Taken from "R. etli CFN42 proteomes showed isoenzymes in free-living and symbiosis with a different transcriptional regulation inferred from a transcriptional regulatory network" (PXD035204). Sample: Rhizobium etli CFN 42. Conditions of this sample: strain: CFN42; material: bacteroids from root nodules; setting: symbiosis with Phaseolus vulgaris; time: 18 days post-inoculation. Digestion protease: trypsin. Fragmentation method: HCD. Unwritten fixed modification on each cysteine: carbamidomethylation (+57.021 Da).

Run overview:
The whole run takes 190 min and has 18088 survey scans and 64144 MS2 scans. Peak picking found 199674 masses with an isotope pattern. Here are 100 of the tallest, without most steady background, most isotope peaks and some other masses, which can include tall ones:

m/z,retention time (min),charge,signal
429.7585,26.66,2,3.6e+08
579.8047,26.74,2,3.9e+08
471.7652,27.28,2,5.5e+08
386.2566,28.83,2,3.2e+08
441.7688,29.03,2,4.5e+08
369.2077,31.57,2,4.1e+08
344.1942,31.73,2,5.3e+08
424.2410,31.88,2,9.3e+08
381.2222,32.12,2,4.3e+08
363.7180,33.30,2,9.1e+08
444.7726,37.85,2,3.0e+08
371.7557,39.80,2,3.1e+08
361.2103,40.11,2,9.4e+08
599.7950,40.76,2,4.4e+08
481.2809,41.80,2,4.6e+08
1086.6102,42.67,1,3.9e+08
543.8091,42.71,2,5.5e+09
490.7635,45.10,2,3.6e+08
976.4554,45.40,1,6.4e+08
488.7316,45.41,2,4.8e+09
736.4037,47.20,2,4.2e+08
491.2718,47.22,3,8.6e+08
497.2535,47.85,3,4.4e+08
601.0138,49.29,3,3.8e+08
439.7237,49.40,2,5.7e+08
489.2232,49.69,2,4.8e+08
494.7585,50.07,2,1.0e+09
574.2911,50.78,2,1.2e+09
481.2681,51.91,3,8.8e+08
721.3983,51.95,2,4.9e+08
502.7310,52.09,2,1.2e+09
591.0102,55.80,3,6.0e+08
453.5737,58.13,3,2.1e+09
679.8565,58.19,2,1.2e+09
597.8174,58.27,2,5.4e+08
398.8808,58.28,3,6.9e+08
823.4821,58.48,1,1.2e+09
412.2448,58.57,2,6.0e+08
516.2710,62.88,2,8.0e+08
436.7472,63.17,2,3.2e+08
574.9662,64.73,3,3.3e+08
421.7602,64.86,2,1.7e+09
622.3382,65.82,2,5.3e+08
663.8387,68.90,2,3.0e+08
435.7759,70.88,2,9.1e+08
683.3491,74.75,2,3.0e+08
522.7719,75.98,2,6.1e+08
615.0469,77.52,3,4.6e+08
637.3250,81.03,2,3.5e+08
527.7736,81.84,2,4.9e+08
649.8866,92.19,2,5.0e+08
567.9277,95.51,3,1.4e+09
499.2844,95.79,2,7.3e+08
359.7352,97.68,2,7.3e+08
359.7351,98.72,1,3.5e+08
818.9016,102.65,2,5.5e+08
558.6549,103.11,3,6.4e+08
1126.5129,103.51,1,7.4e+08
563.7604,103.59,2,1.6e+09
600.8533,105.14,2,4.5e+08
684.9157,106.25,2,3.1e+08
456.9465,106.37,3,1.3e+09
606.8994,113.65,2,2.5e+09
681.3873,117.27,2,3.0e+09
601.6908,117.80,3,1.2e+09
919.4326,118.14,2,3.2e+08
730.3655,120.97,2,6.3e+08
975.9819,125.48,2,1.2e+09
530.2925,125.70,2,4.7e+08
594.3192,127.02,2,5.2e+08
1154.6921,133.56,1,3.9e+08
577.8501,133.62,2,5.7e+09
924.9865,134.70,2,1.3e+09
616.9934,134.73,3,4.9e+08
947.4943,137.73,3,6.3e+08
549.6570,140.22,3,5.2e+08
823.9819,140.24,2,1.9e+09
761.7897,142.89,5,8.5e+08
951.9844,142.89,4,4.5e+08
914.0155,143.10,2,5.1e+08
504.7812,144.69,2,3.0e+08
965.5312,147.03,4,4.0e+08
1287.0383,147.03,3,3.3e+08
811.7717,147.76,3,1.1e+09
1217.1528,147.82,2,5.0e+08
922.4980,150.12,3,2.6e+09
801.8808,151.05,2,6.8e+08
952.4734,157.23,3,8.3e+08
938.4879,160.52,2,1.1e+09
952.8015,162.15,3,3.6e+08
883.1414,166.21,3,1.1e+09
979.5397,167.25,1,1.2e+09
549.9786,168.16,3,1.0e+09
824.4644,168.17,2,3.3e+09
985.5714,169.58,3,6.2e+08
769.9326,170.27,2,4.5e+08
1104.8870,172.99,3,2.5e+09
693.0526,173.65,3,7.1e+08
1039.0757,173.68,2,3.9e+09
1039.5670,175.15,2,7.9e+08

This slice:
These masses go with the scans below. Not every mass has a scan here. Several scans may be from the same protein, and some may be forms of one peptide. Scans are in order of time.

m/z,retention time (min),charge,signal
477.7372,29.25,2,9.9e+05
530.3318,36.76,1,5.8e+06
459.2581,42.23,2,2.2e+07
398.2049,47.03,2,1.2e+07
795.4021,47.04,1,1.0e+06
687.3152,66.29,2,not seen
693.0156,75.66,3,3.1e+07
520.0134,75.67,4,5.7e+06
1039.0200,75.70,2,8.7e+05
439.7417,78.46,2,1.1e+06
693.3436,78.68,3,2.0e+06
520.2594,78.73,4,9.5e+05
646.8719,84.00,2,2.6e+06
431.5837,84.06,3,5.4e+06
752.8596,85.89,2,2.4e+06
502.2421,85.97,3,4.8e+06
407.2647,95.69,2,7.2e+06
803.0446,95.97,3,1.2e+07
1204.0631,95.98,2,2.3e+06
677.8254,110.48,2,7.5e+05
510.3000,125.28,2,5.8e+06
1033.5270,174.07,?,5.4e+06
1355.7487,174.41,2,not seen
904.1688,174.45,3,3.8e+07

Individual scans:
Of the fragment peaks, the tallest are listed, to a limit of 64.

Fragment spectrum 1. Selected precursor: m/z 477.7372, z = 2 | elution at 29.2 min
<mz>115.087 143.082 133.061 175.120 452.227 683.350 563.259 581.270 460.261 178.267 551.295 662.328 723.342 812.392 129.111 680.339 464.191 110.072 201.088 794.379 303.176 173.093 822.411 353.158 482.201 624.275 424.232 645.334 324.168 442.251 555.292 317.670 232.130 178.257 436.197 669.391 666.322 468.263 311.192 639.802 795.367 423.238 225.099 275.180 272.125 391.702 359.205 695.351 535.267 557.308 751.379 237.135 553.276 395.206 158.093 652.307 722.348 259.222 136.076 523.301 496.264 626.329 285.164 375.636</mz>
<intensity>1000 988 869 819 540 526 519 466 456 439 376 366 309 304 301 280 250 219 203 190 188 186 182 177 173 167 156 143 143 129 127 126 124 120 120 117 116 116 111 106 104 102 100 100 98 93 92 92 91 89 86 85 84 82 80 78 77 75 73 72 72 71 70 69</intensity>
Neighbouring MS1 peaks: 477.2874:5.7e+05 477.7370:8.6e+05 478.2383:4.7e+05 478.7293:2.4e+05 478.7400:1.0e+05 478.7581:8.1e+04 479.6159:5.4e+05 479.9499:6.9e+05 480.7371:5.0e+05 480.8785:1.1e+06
Interpretation: AAEGASHVVN
Chance of being right: 0.99
Fragment ions: [(110.07, "imm(H)"), (115.09, "a(2)"), (133.06, "y(1)"), (143.08, "b(2)"), (232.13, "y(2)"), (272.13, "b(3)"), (324.17, "int(SHV)"), (353.16, "int(GASH)"), (395.21, "int(ASHV)"), (423.24, "int(SHVV)"), (468.26, "y(4)"), (555.29, "y(5)"), (624.28, "b(7)"), (626.33, "y(6)"), (666.32, "y(7)-NH3"), (683.35, "y(7)"), (695.35, "a(8)"), (723.34, "b(8)"), (794.38, "y(8)-H2O"), (795.37, "y(8)-NH3"), (812.39, "y(8)"), (822.41, "b(9)")]

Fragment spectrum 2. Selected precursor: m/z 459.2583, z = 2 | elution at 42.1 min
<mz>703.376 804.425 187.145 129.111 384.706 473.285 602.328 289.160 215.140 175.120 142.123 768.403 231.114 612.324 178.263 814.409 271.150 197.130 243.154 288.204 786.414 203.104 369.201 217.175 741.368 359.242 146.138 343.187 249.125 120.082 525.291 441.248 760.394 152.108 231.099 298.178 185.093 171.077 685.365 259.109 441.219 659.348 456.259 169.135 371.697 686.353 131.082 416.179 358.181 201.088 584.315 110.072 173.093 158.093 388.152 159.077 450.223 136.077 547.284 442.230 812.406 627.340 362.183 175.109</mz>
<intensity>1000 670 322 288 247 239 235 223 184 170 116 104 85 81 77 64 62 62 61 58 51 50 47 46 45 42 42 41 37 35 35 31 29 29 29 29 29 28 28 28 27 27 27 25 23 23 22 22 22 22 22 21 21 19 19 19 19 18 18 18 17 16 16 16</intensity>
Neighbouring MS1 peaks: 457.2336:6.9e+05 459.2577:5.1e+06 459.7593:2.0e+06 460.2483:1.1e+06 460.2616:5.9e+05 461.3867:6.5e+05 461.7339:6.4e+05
Interpretation: ITTENALR
Chance of being right: 0.99
Fragment ions: [(158.09, "y(1)-NH3"), (175.11, "int(TT-CO)"), (175.12, "y(1)"), (185.09, "int(TT-H2O)"), (187.15, "a(2)"), (197.13, "b(2)-H2O"), (203.10, "int(TT)"), (215.14, "b(2)"), (231.10, "int(TE)"), (288.20, "y(2)"), (298.18, "b(3)-H2O"), (343.19, "y(6)-H2O^2"), (359.24, "y(3)"), (416.18, "int(TENA)"), (456.26, "y(4)-NH3"), (473.29, "y(4)"), (584.32, "y(5)-H2O"), (602.33, "y(5)"), (685.37, "y(6)-H2O"), (686.35, "y(6)-NH3"), (703.38, "y(6)"), (786.41, "y(7)-H2O"), (804.43, "y(7)")]
Probably mixed in: EFEASAESGVGHR, charge 3, m/z 459.21; its peaks: y(3) 369.20, y(5) 525.29, y(6) 612.32, y(7) 741.37, y(8) 812.41

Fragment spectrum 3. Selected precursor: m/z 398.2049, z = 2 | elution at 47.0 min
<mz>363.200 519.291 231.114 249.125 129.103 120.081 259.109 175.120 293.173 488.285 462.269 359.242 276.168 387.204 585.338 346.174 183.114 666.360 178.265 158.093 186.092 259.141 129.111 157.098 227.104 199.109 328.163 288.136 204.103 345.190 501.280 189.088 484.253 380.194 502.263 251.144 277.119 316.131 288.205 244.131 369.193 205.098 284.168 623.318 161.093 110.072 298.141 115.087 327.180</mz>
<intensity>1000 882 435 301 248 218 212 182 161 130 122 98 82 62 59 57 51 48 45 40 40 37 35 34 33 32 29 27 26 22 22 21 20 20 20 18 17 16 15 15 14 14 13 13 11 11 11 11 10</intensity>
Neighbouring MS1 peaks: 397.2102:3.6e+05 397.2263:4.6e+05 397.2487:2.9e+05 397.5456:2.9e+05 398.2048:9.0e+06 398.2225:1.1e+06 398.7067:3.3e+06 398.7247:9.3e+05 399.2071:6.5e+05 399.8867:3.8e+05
Interpretation: EFGVSTR
Chance of being right: 0.99
Fragment ions: [(120.08, "imm(F)"), (129.10, "int(GV-CO)"), (157.10, "int(GV)"), (158.09, "y(1)-NH3"), (161.09, "int(ST-CO)"), (175.12, "y(1)"), (189.09, "int(ST)"), (205.10, "int(FG)"), (244.13, "int(GVS)"), (249.13, "a(2)"), (251.14, "y(5)-H2O^2"), (259.11, "b(2)-H2O"), (259.14, "y(2)-NH3"), (276.17, "y(2)"), (277.12, "b(2)"), (316.13, "b(3)-H2O"), (345.19, "y(3)-H2O"), (346.17, "y(3)-NH3"), (363.20, "y(3)"), (462.27, "y(4)"), (501.28, "y(5)-H2O"), (502.26, "y(5)-NH3"), (519.29, "y(5)"), (666.36, "y(6)")]

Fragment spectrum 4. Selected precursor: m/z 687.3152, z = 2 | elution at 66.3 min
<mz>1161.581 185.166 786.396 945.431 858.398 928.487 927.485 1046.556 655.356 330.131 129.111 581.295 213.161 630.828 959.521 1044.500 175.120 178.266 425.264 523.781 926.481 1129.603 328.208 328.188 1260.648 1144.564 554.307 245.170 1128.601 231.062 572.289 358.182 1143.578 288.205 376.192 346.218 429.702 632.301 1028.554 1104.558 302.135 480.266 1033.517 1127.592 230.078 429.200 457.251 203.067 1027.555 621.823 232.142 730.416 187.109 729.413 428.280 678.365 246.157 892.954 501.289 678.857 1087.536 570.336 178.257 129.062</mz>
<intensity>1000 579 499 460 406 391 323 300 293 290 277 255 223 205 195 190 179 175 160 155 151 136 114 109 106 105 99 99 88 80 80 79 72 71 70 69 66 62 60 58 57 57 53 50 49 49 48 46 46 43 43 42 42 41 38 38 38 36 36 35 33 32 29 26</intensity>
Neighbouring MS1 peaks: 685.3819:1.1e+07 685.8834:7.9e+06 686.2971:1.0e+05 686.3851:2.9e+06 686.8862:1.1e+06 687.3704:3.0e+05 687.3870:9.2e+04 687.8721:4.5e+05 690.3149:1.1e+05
Interpretation: DN(deam)VVSPEAEAEGR
Chance of being right: 0.98
Fragment ions: [(175.12, "y(1)"), (203.07, "a(2)"), (231.06, "b(2)"), (232.14, "y(2)"), (302.14, "a(3)"), (330.13, "b(3)"), (429.20, "b(4)"), (429.70, "y(8)^2"), (572.29, "y(11)^2"), (632.30, "y(6)"), (858.40, "y(8)"), (945.43, "y(9)"), (1044.50, "y(10)"), (1143.58, "y(11)")]

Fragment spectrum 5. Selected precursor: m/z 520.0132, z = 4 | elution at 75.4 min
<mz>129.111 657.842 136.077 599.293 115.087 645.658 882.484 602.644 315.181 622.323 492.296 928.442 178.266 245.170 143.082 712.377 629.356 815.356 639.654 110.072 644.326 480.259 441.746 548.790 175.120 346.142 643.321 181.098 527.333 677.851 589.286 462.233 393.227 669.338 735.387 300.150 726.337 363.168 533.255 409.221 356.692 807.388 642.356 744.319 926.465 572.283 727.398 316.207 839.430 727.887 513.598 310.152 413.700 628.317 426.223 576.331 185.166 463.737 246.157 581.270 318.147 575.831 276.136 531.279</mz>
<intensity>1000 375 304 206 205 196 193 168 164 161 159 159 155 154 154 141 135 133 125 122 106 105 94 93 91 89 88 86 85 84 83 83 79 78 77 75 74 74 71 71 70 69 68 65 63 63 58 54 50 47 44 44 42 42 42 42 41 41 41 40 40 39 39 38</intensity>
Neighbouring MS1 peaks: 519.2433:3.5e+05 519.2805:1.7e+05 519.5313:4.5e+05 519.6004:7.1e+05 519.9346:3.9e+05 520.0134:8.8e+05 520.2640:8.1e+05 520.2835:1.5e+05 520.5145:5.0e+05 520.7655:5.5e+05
Interpretation: AAEGASHVVNCVGILHETGR
Chance of being right: 0.99
Fragment ions: [(110.07, "imm(H)"), (115.09, "a(2)"), (143.08, "b(2)"), (175.12, "y(1)"), (300.15, "y(5)^2"), (315.18, "y(3)-H2O"), (356.69, "y(6)^2"), (441.75, "y(8)^2"), (462.23, "y(4)"), (599.29, "y(5)"), (602.64, "y(17)^3"), (628.32, "y(11)^2"), (645.66, "y(18)^3"), (669.34, "y(19)^3"), (677.85, "y(12)^2"), (712.38, "y(6)"), (839.43, "y(15)^2"), (882.48, "y(8)")]

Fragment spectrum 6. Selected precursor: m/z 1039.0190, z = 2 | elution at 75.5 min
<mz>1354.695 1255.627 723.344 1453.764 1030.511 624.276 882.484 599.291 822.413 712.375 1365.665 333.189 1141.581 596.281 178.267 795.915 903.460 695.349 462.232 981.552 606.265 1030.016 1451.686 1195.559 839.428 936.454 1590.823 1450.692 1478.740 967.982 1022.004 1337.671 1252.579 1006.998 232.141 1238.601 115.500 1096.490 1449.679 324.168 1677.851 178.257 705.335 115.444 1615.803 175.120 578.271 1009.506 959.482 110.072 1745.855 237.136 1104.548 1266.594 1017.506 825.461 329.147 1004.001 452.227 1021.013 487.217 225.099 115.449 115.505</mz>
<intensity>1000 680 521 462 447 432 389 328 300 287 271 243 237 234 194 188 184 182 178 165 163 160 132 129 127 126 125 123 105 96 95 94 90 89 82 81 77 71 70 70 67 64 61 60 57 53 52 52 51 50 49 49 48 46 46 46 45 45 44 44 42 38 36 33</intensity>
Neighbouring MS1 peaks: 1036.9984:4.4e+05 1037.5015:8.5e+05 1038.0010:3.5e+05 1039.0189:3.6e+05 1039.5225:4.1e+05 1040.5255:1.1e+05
Same neutral mass as scan 5, in a different charge state and at about the same time. Shared peaks include that scan's y(1), y(4), y(5), y(6), y(8) and y(15)^2.
Interpretation: AAEGASHVVNCVGILHETGR
Chance of being right: 0.99
Fragment ions: [(110.07, "imm(H)"), (175.12, "y(1)"), (225.10, "int(SH)"), (232.14, "y(2)"), (237.14, "int(HV)"), (324.17, "int(SHV)"), (329.15, "b(4)"), (333.19, "y(3)"), (462.23, "y(4)"), (487.22, "b(6)"), (596.28, "a(7)"), (599.29, "y(5)"), (606.27, "b(7)-H2O"), (624.28, "b(7)"), (695.35, "y(6)-NH3"), (705.34, "b(8)-H2O"), (712.38, "y(6)"), (723.34, "b(8)"), (795.92, "y(14)^2"), (822.41, "b(9)"), (825.46, "y(7)"), (839.43, "y(15)^2"), (882.48, "y(8)"), (903.46, "y(17)^2"), (936.45, "b(10)"), (967.98, "y(18)^2"), (981.55, "y(9)"), (1030.02, "prec-H2O^2"), (1030.51, "prec-NH3^2"), (1096.49, "b(11)"), (1141.58, "y(10)"), (1195.56, "b(12)"), (1238.60, "y(11)-NH3"), (1252.58, "b(13)"), (1255.63, "y(11)"), (1337.67, "y(12)-NH3"), (1354.70, "y(12)"), (1365.67, "b(14)"), (1453.76, "y(13)"), (1478.74, "b(15)"), (1590.82, "y(14)"), (1615.80, "b(16)"), (1677.85, "y(15)")]

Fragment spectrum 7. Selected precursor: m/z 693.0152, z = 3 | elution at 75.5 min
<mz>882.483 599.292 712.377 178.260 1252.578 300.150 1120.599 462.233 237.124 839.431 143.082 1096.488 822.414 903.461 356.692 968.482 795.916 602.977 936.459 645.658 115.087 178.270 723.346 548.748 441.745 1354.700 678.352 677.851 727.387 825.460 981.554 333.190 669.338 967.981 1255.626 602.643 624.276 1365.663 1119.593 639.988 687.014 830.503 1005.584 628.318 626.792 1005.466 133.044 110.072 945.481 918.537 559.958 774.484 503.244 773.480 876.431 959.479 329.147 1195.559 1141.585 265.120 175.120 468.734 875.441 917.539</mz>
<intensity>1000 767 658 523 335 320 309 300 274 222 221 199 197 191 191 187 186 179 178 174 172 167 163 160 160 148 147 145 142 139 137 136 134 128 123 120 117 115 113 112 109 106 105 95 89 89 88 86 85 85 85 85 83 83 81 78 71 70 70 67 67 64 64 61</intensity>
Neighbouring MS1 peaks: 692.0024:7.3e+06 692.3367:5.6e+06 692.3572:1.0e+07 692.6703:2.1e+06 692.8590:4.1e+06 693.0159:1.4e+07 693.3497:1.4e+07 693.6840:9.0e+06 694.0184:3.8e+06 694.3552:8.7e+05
Same neutral mass as scan 5, in a different charge state and at about the same time. Recurring here: that scan's y(6)^2, y(8), y(8)^2, y(11)^2, y(12)^2, y(15)^2, y(17)^3 and y(18)^3.
Interpretation: AAEGASHVVNCVGILHETGR
Chance of being right: 0.99
Fragment ions: [(110.07, "imm(H)"), (115.09, "a(2)"), (133.04, "imm(C(cam))"), (143.08, "b(2)"), (175.12, "y(1)"), (300.15, "y(5)^2"), (329.15, "b(4)"), (333.19, "y(3)"), (356.69, "y(6)^2"), (441.75, "y(8)^2"), (462.23, "y(4)"), (468.73, "b(10)^2"), (548.75, "b(11)^2"), (599.29, "y(5)"), (602.64, "y(17)^3"), (602.98, "y(17)^3 isotope"), (624.28, "b(7)"), (626.79, "b(13)^2"), (628.32, "y(11)^2"), (645.66, "y(18)^3"), (669.34, "y(12)-NH3^2"), (677.85, "y(12)^2"), (678.35, "y(12)^2 isotope"), (687.01, "prec-H2O^3"), (712.38, "y(6)"), (723.35, "b(8)"), (727.39, "y(13)^2"), (795.92, "y(14)^2"), (822.41, "b(9)"), (825.46, "y(7)"), (839.43, "y(15)^2"), (882.48, "y(8)"), (903.46, "y(17)^2"), (936.46, "b(10)"), (967.98, "y(18)^2"), (968.48, "y(18)^2 isotope"), (981.55, "y(9)"), (1096.49, "b(11)"), (1141.59, "y(10)"), (1195.56, "b(12)"), (1252.58, "b(13)"), (1255.63, "y(11)"), (1354.70, "y(12)"), (1365.66, "b(14)")]

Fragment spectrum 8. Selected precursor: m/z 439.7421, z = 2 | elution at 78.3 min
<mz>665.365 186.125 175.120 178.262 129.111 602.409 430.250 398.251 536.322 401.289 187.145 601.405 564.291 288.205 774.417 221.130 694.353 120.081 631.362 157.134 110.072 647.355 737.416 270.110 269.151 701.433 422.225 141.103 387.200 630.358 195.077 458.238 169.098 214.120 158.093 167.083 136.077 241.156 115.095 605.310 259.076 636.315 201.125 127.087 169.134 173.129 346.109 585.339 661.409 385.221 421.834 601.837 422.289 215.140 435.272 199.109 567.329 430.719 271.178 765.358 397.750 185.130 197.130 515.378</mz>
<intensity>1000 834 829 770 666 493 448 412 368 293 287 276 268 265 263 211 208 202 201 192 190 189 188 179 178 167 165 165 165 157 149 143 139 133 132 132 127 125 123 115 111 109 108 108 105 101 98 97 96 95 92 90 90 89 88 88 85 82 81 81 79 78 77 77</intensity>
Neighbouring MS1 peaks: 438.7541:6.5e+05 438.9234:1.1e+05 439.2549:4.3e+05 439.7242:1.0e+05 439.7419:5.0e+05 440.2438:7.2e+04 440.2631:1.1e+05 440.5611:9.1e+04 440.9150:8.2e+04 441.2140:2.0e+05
Interpretation: NVETFLR
Chance of being right: 0.85
Fragment ions: [(120.08, "imm(F)"), (158.09, "y(1)-NH3"), (175.12, "y(1)"), (186.13, "a(2)"), (214.12, "b(2)"), (271.18, "y(2)-NH3"), (288.21, "y(2)"), (435.27, "y(3)"), (536.32, "y(4)"), (647.36, "y(5)-H2O"), (665.37, "y(5)")]

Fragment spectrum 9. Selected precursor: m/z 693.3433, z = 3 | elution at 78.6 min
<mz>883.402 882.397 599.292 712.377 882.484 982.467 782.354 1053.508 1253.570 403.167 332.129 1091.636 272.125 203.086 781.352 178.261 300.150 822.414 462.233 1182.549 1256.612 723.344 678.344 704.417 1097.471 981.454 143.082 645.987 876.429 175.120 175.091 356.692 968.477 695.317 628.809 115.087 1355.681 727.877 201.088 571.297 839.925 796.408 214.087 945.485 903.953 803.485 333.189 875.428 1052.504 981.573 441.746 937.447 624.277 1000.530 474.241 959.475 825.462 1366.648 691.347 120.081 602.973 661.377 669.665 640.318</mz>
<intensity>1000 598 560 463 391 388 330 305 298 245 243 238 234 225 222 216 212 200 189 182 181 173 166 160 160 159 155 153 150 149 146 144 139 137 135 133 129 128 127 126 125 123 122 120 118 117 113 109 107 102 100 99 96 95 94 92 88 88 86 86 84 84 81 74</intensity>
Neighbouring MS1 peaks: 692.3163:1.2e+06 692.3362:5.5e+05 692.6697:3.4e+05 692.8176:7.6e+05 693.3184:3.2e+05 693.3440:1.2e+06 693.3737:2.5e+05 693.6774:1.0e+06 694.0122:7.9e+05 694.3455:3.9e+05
Compared with scan 7, this peptide measures about 0.98 Da heavier. Recurring here: scan 7's y(4), y(5), y(5)^2, y(6), y(6)^2, y(7), y(8) and y(8)^2. Shifted by that mass: that scan's b(10) to 937.45, b(11) to 1097.47, b(13) to 1253.57, b(14) to 1366.65, y(11) to 1256.61.
Interpretation: AAEGASHVVN(deam)CVGILHETGR
Chance of being right: 0.99
Fragment ions: [(115.09, "a(2)"), (143.08, "b(2)"), (175.12, "y(1)"), (201.09, "int(AE)"), (272.13, "b(3)"), (300.15, "y(5)^2"), (333.19, "y(3)"), (356.69, "y(6)^2"), (441.75, "y(8)^2"), (462.23, "y(4)"), (571.30, "y(10)^2"), (599.29, "y(5)"), (602.97, "y(17)^3"), (624.28, "b(7)"), (628.81, "y(11)^2"), (645.99, "y(18)^3"), (669.67, "y(19)^3"), (678.34, "y(12)^2"), (712.38, "y(6)"), (723.34, "b(8)"), (727.88, "y(13)^2"), (796.41, "y(14)^2"), (822.41, "b(9)"), (825.46, "y(7)"), (839.93, "y(15)^2"), (882.48, "y(8)"), (903.95, "y(17)^2"), (937.45, "b(10)"), (959.48, "y(18)-H2O^2"), (968.48, "y(18)^2"), (1097.47, "b(11)"), (1253.57, "b(13)"), (1256.61, "y(11)"), (1355.68, "y(12)"), (1366.65, "b(14)")]

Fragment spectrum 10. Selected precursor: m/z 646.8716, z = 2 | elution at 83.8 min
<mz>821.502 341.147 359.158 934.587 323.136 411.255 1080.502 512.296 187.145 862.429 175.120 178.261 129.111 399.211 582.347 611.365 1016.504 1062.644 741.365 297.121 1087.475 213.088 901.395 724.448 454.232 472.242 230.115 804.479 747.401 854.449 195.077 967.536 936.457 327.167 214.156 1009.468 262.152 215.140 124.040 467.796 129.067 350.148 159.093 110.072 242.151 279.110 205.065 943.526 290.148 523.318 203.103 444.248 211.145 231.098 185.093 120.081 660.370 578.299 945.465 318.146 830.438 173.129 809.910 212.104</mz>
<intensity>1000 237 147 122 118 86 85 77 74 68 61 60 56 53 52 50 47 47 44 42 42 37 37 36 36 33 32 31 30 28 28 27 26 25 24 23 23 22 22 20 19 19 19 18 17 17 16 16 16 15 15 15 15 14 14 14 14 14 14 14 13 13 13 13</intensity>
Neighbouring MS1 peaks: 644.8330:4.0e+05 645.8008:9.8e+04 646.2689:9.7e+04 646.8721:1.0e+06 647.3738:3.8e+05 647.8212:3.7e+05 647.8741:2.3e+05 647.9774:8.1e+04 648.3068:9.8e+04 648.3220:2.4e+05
Interpretation: ETQLPLVIHSR
Chance of being right: 0.99
Fragment ions: [(110.07, "imm(H)"), (175.12, "y(1)"), (203.10, "a(2)"), (211.15, "int(LP)"), (212.10, "int(TQ-H2O)"), (213.09, "b(2)-H2O"), (214.16, "int(QL-CO)"), (230.12, "int(TQ)"), (231.10, "b(2)"), (242.15, "int(QL)"), (262.15, "y(2)"), (341.15, "b(3)-H2O"), (359.16, "b(3)"), (399.21, "y(3)"), (411.26, "y(7)^2"), (444.25, "a(4)"), (454.23, "b(4)-H2O"), (467.80, "y(8)^2"), (472.24, "b(4)"), (512.30, "y(4)"), (523.32, "y(9)-NH3^2"), (582.35, "y(10)^2"), (611.37, "y(5)"), (724.45, "y(6)"), (804.48, "y(7)-NH3"), (821.50, "y(7)"), (934.59, "y(8)"), (1062.64, "y(9)")]
Probably mixed in: TIAM(ox)DSSEGLVR, charge 2, m/z 647.82; its peaks: b(2) 215.14, y(6) 660.37, y(7) 747.40, y(8) 862.43, y(9) 1009.47, y(10) 1080.50

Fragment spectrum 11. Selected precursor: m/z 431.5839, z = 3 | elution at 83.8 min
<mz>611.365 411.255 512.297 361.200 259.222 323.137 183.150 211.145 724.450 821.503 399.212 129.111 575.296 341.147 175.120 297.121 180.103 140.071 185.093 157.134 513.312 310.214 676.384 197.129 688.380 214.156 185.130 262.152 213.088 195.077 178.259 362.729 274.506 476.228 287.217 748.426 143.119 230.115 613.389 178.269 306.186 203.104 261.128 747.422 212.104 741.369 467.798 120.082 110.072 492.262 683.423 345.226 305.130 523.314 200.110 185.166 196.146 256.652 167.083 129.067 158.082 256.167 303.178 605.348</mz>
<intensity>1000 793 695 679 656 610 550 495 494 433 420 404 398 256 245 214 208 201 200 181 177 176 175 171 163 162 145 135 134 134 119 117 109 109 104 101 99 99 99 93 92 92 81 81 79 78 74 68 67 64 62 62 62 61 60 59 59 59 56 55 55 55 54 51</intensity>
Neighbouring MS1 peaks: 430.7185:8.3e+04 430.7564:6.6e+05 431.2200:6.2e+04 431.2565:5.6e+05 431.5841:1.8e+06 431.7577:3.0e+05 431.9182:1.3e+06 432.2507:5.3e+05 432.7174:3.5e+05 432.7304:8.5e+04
The same neutral mass as scan 10, in a different charge state and at about the same time. Recurring here: scan 10's y(2), y(3), y(4), y(5), y(6), y(7), y(7)^2 and y(8)^2.
Interpretation: ETQLPLVIHSR
Chance of being right: 0.99
Fragment ions: [(110.07, "imm(H)"), (175.12, "y(1)"), (200.11, "y(3)^2"), (203.10, "a(2)"), (213.09, "b(2)-H2O"), (256.65, "y(4)^2"), (262.15, "y(2)"), (306.19, "y(5)^2"), (310.21, "int(PLV)"), (341.15, "b(3)-H2O"), (362.73, "y(6)^2"), (399.21, "y(3)"), (411.26, "y(7)^2"), (467.80, "y(8)^2"), (512.30, "y(4)"), (523.31, "y(9)-NH3^2"), (611.37, "y(5)"), (724.45, "y(6)"), (821.50, "y(7)")]

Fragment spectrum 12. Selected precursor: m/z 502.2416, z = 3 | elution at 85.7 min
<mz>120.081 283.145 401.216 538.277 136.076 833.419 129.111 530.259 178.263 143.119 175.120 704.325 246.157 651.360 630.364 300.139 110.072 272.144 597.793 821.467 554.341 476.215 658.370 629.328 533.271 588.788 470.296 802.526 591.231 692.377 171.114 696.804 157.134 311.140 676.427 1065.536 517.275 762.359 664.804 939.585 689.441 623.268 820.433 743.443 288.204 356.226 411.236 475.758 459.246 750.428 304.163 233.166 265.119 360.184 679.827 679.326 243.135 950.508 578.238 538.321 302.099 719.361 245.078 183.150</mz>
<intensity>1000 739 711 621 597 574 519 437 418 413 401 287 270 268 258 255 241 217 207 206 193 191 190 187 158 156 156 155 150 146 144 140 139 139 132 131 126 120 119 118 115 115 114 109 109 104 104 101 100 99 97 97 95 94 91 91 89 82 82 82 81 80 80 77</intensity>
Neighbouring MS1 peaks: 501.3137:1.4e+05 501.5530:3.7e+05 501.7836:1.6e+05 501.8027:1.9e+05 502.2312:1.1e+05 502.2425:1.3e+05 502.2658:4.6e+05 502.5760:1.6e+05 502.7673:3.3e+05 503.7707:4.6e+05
Interpretation: FYEDEGLIHPER
Chance of being right: 0.99
Fragment ions: [(110.07, "imm(H)"), (120.08, "imm(F)"), (136.08, "imm(Y)"), (143.12, "int(GL-CO)"), (171.11, "int(GL)"), (175.12, "y(1)"), (245.08, "int(ED)"), (283.15, "a(2)"), (302.10, "int(DEG)"), (304.16, "y(2)"), (311.14, "b(2)"), (401.22, "y(3)"), (411.24, "y(7)^2"), (475.76, "y(8)^2"), (533.27, "y(9)^2"), (538.28, "y(4)"), (588.79, "y(10)-H2O^2"), (597.79, "y(10)^2"), (651.36, "y(5)"), (679.33, "y(11)^2"), (679.83, "y(11)^2 isotope"), (821.47, "y(7)"), (950.51, "y(8)"), (1065.54, "y(9)")]

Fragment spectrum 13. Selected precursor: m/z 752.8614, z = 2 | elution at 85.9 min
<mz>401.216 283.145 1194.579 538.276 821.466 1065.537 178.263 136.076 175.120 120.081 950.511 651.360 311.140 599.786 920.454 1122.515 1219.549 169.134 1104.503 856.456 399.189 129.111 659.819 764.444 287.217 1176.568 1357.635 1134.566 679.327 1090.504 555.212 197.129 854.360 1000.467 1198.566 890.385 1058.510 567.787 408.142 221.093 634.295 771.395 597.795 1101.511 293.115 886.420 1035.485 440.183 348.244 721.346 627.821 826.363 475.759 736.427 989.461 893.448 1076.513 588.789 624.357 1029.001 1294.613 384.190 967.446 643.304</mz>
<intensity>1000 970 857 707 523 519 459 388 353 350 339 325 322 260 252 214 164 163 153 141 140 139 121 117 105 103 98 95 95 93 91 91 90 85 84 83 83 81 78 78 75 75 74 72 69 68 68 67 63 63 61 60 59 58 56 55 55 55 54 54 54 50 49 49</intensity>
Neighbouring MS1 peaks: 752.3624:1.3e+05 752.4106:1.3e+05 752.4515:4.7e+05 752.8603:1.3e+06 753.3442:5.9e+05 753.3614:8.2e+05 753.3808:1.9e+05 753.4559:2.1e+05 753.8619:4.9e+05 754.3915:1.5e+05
The same neutral mass as scan 12, at another charge and at about the same time. Shared peaks include that scan's y(4), y(5), y(7), y(8), y(8)^2, y(9), y(10)^2 and y(11)^2.
Interpretation: FYEDEGLIHPER
Chance of being right: 0.99
Fragment ions: [(120.08, "imm(F)"), (136.08, "imm(Y)"), (175.12, "y(1)"), (283.15, "a(2)"), (293.12, "int(YE)"), (311.14, "b(2)"), (384.19, "y(3)-NH3"), (401.22, "y(3)"), (408.14, "int(YED)"), (440.18, "b(3)"), (475.76, "y(8)^2"), (538.28, "y(4)"), (555.21, "b(4)"), (588.79, "y(10)-H2O^2"), (597.80, "y(10)^2"), (651.36, "y(5)"), (679.33, "y(11)^2"), (764.44, "y(6)"), (821.47, "y(7)"), (826.36, "a(7)"), (854.36, "b(7)"), (950.51, "y(8)"), (967.45, "b(8)"), (1065.54, "y(9)"), (1076.51, "a(9)"), (1104.50, "b(9)"), (1176.57, "y(10)-H2O"), (1194.58, "y(10)"), (1357.64, "y(11)")]

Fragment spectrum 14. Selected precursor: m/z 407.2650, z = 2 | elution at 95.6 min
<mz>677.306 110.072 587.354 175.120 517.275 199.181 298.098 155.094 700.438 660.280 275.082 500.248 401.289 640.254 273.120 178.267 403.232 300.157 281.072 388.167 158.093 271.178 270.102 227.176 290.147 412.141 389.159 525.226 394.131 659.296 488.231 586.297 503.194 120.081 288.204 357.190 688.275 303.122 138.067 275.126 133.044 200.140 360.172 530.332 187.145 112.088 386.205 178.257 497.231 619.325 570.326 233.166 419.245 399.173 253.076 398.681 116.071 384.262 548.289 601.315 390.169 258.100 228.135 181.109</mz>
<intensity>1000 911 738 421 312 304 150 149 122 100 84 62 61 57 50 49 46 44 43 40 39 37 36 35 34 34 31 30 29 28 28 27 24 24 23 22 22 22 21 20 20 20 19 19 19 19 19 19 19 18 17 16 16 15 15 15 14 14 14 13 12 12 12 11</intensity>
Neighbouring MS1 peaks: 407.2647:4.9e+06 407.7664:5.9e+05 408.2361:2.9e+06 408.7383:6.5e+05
Interpretation: LIGEILR
Chance of being right: 0.95
Fragment ions: [(112.09, "imm(R-NH3)"), (158.09, "y(1)-NH3"), (175.12, "y(1)"), (199.18, "a(2)"), (227.18, "b(2)"), (271.18, "y(2)-NH3"), (288.20, "y(2)"), (300.16, "int(IGE)"), (384.26, "y(3)-NH3"), (401.29, "y(3)"), (530.33, "y(4)"), (570.33, "y(5)-NH3"), (587.35, "y(5)"), (700.44, "y(6)")]

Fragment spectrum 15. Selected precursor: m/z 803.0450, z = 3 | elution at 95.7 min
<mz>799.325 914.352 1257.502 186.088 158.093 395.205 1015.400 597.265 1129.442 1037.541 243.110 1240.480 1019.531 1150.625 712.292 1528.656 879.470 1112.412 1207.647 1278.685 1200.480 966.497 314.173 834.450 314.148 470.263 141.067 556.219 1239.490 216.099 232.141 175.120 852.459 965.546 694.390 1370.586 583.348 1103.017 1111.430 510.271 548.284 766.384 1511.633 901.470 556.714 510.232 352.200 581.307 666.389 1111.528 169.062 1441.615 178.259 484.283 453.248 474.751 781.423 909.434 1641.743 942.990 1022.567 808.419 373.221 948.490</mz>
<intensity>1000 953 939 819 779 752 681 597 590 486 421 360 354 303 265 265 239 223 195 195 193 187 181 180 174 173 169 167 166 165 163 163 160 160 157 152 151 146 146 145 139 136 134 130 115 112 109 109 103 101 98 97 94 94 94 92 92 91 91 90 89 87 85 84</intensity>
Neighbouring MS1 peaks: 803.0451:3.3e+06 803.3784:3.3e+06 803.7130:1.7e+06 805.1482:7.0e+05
Interpretation: NAGATLTHISAIGANTDSDSDYGR
Chance of being right: 0.99
Fragment ions: [(158.09, "a(2)"), (169.06, "b(2)-NH3"), (175.12, "y(1)"), (186.09, "b(2)"), (216.10, "int(NT)"), (232.14, "y(2)"), (243.11, "b(3)"), (314.15, "b(4)"), (352.20, "int(LTH)"), (395.21, "y(3)"), (453.25, "int(TLTH)"), (474.75, "b(10)-H2O^2"), (510.23, "y(4)"), (510.27, "b(6)-H2O"), (556.22, "y(10)-H2O^2"), (556.71, "y(10)-NH3^2"), (597.27, "y(5)"), (712.29, "y(6)"), (766.38, "b(8)"), (799.33, "y(7)"), (879.47, "b(9)"), (914.35, "y(8)"), (948.49, "b(10)-H2O"), (966.50, "b(10)"), (1015.40, "y(9)"), (1019.53, "b(11)-H2O"), (1037.54, "b(11)"), (1103.02, "y(22)-NH3^2"), (1111.43, "y(10)-H2O"), (1111.53, "y(22)^2"), (1112.41, "y(10)-NH3"), (1129.44, "y(10)"), (1150.63, "b(12)"), (1200.48, "y(11)"), (1207.65, "b(13)"), (1239.49, "y(12)-H2O"), (1240.48, "y(12)-NH3"), (1257.50, "y(12)"), (1278.69, "b(14)"), (1370.59, "y(13)"), (1441.62, "y(14)"), (1511.63, "y(15)-NH3"), (1528.66, "y(15)"), (1641.74, "y(16)")]

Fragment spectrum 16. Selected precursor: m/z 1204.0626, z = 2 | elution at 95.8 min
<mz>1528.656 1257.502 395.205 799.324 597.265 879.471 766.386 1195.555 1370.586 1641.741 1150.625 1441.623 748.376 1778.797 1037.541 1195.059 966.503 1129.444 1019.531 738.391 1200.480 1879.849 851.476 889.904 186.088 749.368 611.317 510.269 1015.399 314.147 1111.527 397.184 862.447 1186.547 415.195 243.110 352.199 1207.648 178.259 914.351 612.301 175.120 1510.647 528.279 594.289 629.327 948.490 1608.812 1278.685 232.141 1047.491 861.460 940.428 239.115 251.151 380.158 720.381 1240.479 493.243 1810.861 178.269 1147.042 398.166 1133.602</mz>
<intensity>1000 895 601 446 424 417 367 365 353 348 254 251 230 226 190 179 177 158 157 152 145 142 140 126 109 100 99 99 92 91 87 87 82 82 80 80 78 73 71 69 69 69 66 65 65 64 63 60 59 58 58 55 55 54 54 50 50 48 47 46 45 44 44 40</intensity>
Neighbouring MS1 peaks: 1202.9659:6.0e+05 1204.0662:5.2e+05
The same neutral mass as scan 15, in a different charge state and at about the same time. Shared peaks include that scan's y(10), y(11), y(12), y(13), y(14), y(15), y(16) and y(22)^2.
Interpretation: NAGATLTHISAIGANTDSDSDYGR
Chance of being right: 0.99
Fragment ions: [(175.12, "y(1)"), (186.09, "b(2)"), (232.14, "y(2)"), (239.12, "int(TH)"), (243.11, "b(3)"), (251.15, "int(HI)"), (314.15, "b(4)"), (352.20, "int(LTH)"), (395.21, "y(3)"), (397.18, "b(5)-H2O"), (398.17, "b(5)-NH3"), (415.20, "b(5)"), (510.27, "b(6)-H2O"), (528.28, "b(6)"), (597.27, "y(5)"), (611.32, "b(7)-H2O"), (612.30, "b(7)-NH3"), (629.33, "b(7)"), (738.39, "b(16)-H2O^2"), (748.38, "b(8)-H2O"), (766.39, "b(8)"), (799.32, "y(7)"), (851.48, "a(9)"), (861.46, "b(9)-H2O"), (862.45, "b(9)-NH3"), (879.47, "b(9)"), (889.90, "y(17)^2"), (914.35, "y(8)"), (940.43, "y(18)^2"), (948.49, "b(10)-H2O"), (966.50, "b(10)"), (1015.40, "y(9)"), (1019.53, "b(11)-H2O"), (1037.54, "b(11)"), (1047.49, "y(20)^2"), (1111.53, "y(22)^2"), (1129.44, "y(10)"), (1133.60, "b(12)-NH3"), (1147.04, "y(23)^2"), (1150.63, "b(12)"), (1195.06, "prec-H2O^2"), (1195.56, "prec-NH3^2"), (1200.48, "y(11)"), (1207.65, "b(13)"), (1240.48, "y(12)-NH3"), (1257.50, "y(12)"), (1278.69, "b(14)"), (1370.59, "y(13)"), (1441.62, "y(14)"), (1510.65, "y(15)-H2O"), (1528.66, "y(15)"), (1608.81, "b(17)"), (1641.74, "y(16)"), (1778.80, "y(17)"), (1810.86, "b(19)"), (1879.85, "y(18)")]

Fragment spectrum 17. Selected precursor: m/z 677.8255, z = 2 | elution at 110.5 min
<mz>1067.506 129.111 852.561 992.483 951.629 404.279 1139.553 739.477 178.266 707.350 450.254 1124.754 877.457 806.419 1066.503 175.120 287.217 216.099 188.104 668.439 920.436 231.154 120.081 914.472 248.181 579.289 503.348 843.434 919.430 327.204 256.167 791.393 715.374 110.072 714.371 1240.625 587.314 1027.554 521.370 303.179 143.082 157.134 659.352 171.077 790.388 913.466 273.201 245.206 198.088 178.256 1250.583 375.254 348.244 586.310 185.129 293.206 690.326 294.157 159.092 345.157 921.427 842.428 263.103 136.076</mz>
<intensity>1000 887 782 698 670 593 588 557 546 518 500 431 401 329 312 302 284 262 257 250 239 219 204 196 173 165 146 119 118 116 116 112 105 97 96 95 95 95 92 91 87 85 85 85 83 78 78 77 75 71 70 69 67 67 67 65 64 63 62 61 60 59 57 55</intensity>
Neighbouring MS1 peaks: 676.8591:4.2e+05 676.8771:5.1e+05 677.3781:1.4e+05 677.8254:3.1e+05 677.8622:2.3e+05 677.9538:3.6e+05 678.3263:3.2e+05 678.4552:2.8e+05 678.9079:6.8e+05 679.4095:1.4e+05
Interpretation: NTFDAVQEFGAR
Chance of being right: 0.99
Fragment ions: [(120.08, "imm(F)"), (175.12, "y(1)"), (188.10, "a(2)"), (198.09, "b(2)-H2O"), (216.10, "b(2)"), (303.18, "y(3)"), (345.16, "b(3)-H2O"), (579.29, "y(5)"), (690.33, "y(6)-NH3"), (707.35, "y(6)"), (806.42, "y(7)"), (877.46, "y(8)"), (992.48, "y(9)"), (1139.55, "y(10)")]

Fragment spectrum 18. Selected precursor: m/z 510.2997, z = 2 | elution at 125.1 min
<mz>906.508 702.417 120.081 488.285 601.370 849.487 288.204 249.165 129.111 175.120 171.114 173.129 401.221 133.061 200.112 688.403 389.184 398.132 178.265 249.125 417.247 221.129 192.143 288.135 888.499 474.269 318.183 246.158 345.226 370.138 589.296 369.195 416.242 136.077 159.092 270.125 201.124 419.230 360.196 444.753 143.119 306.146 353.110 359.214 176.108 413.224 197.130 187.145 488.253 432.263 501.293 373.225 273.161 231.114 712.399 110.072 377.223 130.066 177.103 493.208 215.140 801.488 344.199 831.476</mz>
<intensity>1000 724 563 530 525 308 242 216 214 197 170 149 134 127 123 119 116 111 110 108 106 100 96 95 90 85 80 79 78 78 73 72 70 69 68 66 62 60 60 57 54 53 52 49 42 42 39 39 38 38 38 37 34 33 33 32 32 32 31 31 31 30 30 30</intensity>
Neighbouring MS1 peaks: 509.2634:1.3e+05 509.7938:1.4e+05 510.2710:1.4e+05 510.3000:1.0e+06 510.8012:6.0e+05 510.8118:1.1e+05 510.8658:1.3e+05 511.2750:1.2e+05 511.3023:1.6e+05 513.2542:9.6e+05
Interpretation: IGFTIAEIR
Chance of being right: 0.99
Fragment ions: [(120.08, "imm(F)"), (143.12, "a(2)"), (171.11, "b(2)"), (175.12, "y(1)"), (187.15, "int(TI-CO)"), (197.13, "int(TI-H2O)"), (215.14, "int(TI)"), (221.13, "int(FT-CO)"), (231.11, "int(FT-H2O)"), (249.13, "int(FT)"), (288.14, "int(GFT-H2O)"), (288.20, "y(2)"), (306.15, "int(GFT)"), (318.18, "b(3)"), (401.22, "b(4)-H2O"), (416.24, "y(7)-H2O^2"), (417.25, "y(3)"), (419.23, "b(4)"), (444.75, "y(8)-H2O^2"), (488.29, "y(4)"), (501.29, "prec-H2O^2"), (601.37, "y(5)"), (702.42, "y(6)"), (831.48, "y(7)-H2O"), (849.49, "y(7)"), (888.50, "y(8)-H2O"), (906.51, "y(8)")]

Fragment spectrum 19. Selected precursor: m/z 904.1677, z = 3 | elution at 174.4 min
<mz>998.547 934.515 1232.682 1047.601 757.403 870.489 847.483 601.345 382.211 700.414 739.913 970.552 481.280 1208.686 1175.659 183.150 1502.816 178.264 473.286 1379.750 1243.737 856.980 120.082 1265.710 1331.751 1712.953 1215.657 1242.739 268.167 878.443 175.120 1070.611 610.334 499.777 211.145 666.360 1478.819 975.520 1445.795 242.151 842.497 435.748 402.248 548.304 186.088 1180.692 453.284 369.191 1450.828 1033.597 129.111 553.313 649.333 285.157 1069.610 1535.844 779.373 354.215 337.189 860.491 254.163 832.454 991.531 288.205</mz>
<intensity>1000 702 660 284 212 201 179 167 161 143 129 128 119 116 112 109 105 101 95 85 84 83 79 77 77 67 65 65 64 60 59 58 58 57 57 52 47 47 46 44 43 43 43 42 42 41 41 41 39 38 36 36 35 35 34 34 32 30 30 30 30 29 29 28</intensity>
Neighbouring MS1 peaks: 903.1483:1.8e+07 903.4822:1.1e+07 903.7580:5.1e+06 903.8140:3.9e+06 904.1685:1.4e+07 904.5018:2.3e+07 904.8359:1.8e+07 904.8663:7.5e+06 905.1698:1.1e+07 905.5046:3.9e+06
Interpretation: RPDLAGFLQPLGNVGQISFVQANLR
Chance of being right: 0.99
Fragment ions: [(120.08, "imm(F)"), (175.12, "y(1)"), (183.15, "int(PL-CO)"), (186.09, "int(GQ)"), (211.15, "int(PL)"), (242.15, "int(LQ)"), (254.16, "b(2)"), (268.17, "int(PLG)"), (285.16, "int(LGN)"), (288.21, "y(2)"), (369.19, "b(3)"), (382.21, "int(PLGN)"), (402.25, "y(3)"), (435.75, "b(8)^2"), (473.29, "y(4)"), (481.28, "int(PLGNV)"), (499.78, "b(9)^2"), (548.30, "b(10)^2"), (553.31, "b(5)"), (601.35, "y(5)"), (610.33, "b(6)"), (700.41, "y(6)"), (739.91, "b(14)^2"), (757.40, "b(7)"), (832.45, "b(16)^2"), (842.50, "a(8)"), (847.48, "y(7)"), (856.98, "y(16)^2"), (870.49, "b(8)"), (934.52, "y(8)"), (970.55, "a(9)"), (998.55, "b(9)"), (1047.60, "y(9)"), (1175.66, "y(10)"), (1180.69, "a(11)"), (1208.69, "b(11)"), (1215.66, "y(11)-NH3"), (1232.68, "y(11)"), (1265.71, "b(12)"), (1331.75, "y(12)"), (1379.75, "b(13)"), (1445.80, "y(13)"), (1450.83, "a(14)"), (1478.82, "b(14)"), (1502.82, "y(14)"), (1535.84, "b(15)"), (1712.95, "y(16)")]

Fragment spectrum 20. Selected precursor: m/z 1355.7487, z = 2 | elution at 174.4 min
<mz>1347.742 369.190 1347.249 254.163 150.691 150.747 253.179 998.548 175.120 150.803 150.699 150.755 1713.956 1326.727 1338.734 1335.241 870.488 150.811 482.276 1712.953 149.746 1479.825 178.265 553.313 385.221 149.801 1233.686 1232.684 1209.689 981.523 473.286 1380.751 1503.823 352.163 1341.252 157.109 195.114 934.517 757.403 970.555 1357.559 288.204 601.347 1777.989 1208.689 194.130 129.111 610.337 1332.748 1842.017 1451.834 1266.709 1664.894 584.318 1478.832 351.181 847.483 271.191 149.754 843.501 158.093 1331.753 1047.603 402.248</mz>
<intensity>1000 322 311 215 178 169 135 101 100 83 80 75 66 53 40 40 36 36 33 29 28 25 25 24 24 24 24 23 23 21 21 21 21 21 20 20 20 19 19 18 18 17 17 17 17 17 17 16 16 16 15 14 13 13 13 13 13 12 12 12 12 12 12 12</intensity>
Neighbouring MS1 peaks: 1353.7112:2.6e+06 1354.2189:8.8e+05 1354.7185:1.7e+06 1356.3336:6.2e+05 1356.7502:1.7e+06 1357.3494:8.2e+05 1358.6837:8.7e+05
The same neutral mass as scan 19, in a different charge state and at about the same time. The peaks in common include that scan's y(4), y(5), y(7), y(8), y(9), y(11), y(12) and y(16).
Interpretation: RPDLAGFLQPLGNVGQISFVQANLR
Chance of being right: 0.99
Fragment ions: [(157.11, "y(1)-H2O"), (158.09, "y(1)-NH3"), (175.12, "y(1)"), (254.16, "b(2)"), (288.20, "y(2)"), (351.18, "b(3)-H2O"), (352.16, "b(3)-NH3"), (369.19, "b(3)"), (385.22, "y(3)-NH3"), (402.25, "y(3)"), (473.29, "y(4)"), (482.28, "b(4)"), (553.31, "b(5)"), (584.32, "y(5)-NH3"), (601.35, "y(5)"), (610.34, "b(6)"), (757.40, "b(7)"), (847.48, "y(7)"), (870.49, "b(8)"), (934.52, "y(8)"), (970.56, "a(9)"), (981.52, "b(9)-NH3"), (998.55, "b(9)"), (1047.60, "y(9)"), (1208.69, "b(11)"), (1209.69, "b(11) isotope"), (1232.68, "y(11)"), (1233.69, "y(11) isotope"), (1331.75, "y(12)"), (1332.75, "y(12) isotope"), (1347.25, "prec-NH3^2"), (1478.83, "b(14)"), (1712.95, "y(16)")]

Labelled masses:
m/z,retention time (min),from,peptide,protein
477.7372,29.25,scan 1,AAEGASHVVN,Probable NADH dehydrogenase/NADH dehydrogenase (Ubiquinone) protein (Q2KDF2)
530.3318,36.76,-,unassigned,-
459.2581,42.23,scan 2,ITTENALR,"Deoxyribonuclease protein, TatD family (Q2K897)"
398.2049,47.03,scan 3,EFGVSTR,"Probable transcriptional regulator protein, MerR family (Q2K838)"
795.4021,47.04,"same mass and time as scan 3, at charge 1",EFGVSTR,"Probable transcriptional regulator protein, MerR family (Q2K838)"
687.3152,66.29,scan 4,DN(deam)VVSPEAEAEGR,Probable NADH dehydrogenase/NADH dehydrogenase (Ubiquinone) protein (Q2KDF2)
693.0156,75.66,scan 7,AAEGASHVVNCVGILHETGR,Probable NADH dehydrogenase/NADH dehydrogenase (Ubiquinone) protein (Q2KDF2)
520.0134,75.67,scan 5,AAEGASHVVNCVGILHETGR,Probable NADH dehydrogenase/NADH dehydrogenase (Ubiquinone) protein (Q2KDF2)
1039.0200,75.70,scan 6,AAEGASHVVNCVGILHETGR,Probable NADH dehydrogenase/NADH dehydrogenase (Ubiquinone) protein (Q2KDF2)
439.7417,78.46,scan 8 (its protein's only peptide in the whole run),NVETFLR,Inositol-1-monophosphatase (Q2K8C9) (rests on one peptide)
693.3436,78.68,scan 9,AAEGASHVVN(deam)CVGILHETGR,Probable NADH dehydrogenase/NADH dehydrogenase (Ubiquinone) protein (Q2KDF2)
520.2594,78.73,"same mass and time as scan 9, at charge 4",AAEGASHVVN(deam)CVGILHETGR,Probable NADH dehydrogenase/NADH dehydrogenase (Ubiquinone) protein (Q2KDF2)
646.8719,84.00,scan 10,ETQLPLVIHSR,"Deoxyribonuclease protein, TatD family (Q2K897)"
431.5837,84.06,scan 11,ETQLPLVIHSR,"Deoxyribonuclease protein, TatD family (Q2K897)"
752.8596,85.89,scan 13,FYEDEGLIHPER,"Probable transcriptional regulator protein, MerR family (Q2K838)"
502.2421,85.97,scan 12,FYEDEGLIHPER,"Probable transcriptional regulator protein, MerR family (Q2K838)"
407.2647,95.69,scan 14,LIGEILR,"Probable transcriptional regulator protein, MerR family (Q2K838)"
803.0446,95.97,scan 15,NAGATLTHISAIGANTDSDSDYGR,Probable NADH dehydrogenase/NADH dehydrogenase (Ubiquinone) protein (Q2KDF2)
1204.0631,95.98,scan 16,NAGATLTHISAIGANTDSDSDYGR,Probable NADH dehydrogenase/NADH dehydrogenase (Ubiquinone) protein (Q2KDF2)
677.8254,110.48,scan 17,NTFDAVQEFGAR,Probable NADH dehydrogenase/NADH dehydrogenase (Ubiquinone) protein (Q2KDF2)
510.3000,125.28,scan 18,IGFTIAEIR,"Probable transcriptional regulator protein, MerR family (Q2K838)"
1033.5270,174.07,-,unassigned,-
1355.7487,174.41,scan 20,RPDLAGFLQPLGNVGQISFVQANLR,Probable NADH dehydrogenase/NADH dehydrogenase (Ubiquinone) protein (Q2KDF2)
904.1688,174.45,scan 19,RPDLAGFLQPLGNVGQISFVQANLR,Probable NADH dehydrogenase/NADH dehydrogenase (Ubiquinone) protein (Q2KDF2)

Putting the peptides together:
- Scans 1, 4, 5, 6, 7, 9, 15, 16, 17, 19 and 20: 6 peptides of Probable NADH dehydrogenase/NADH dehydrogenase (Ubiquinone) protein (RHE_CH00312, Q2KDF2). These scans cover residues 40-64, 72-103, 111-134 and 278-290 of its 326 residues.
- Scans 2, 10 and 11: 2 peptides of Deoxyribonuclease protein, TatD family (RHE_CH02156, Q2K897). These scans cover residues 89-99 and 213-220 of its 228 residues.
- Scans 3, 12, 13, 14 and 18: 4 peptides of Probable transcriptional regulator protein, MerR family (RHE_CH02217, Q2K838). These scans cover residues 15-21, 25-36, 50-56 and 60-68 of its 130 residues.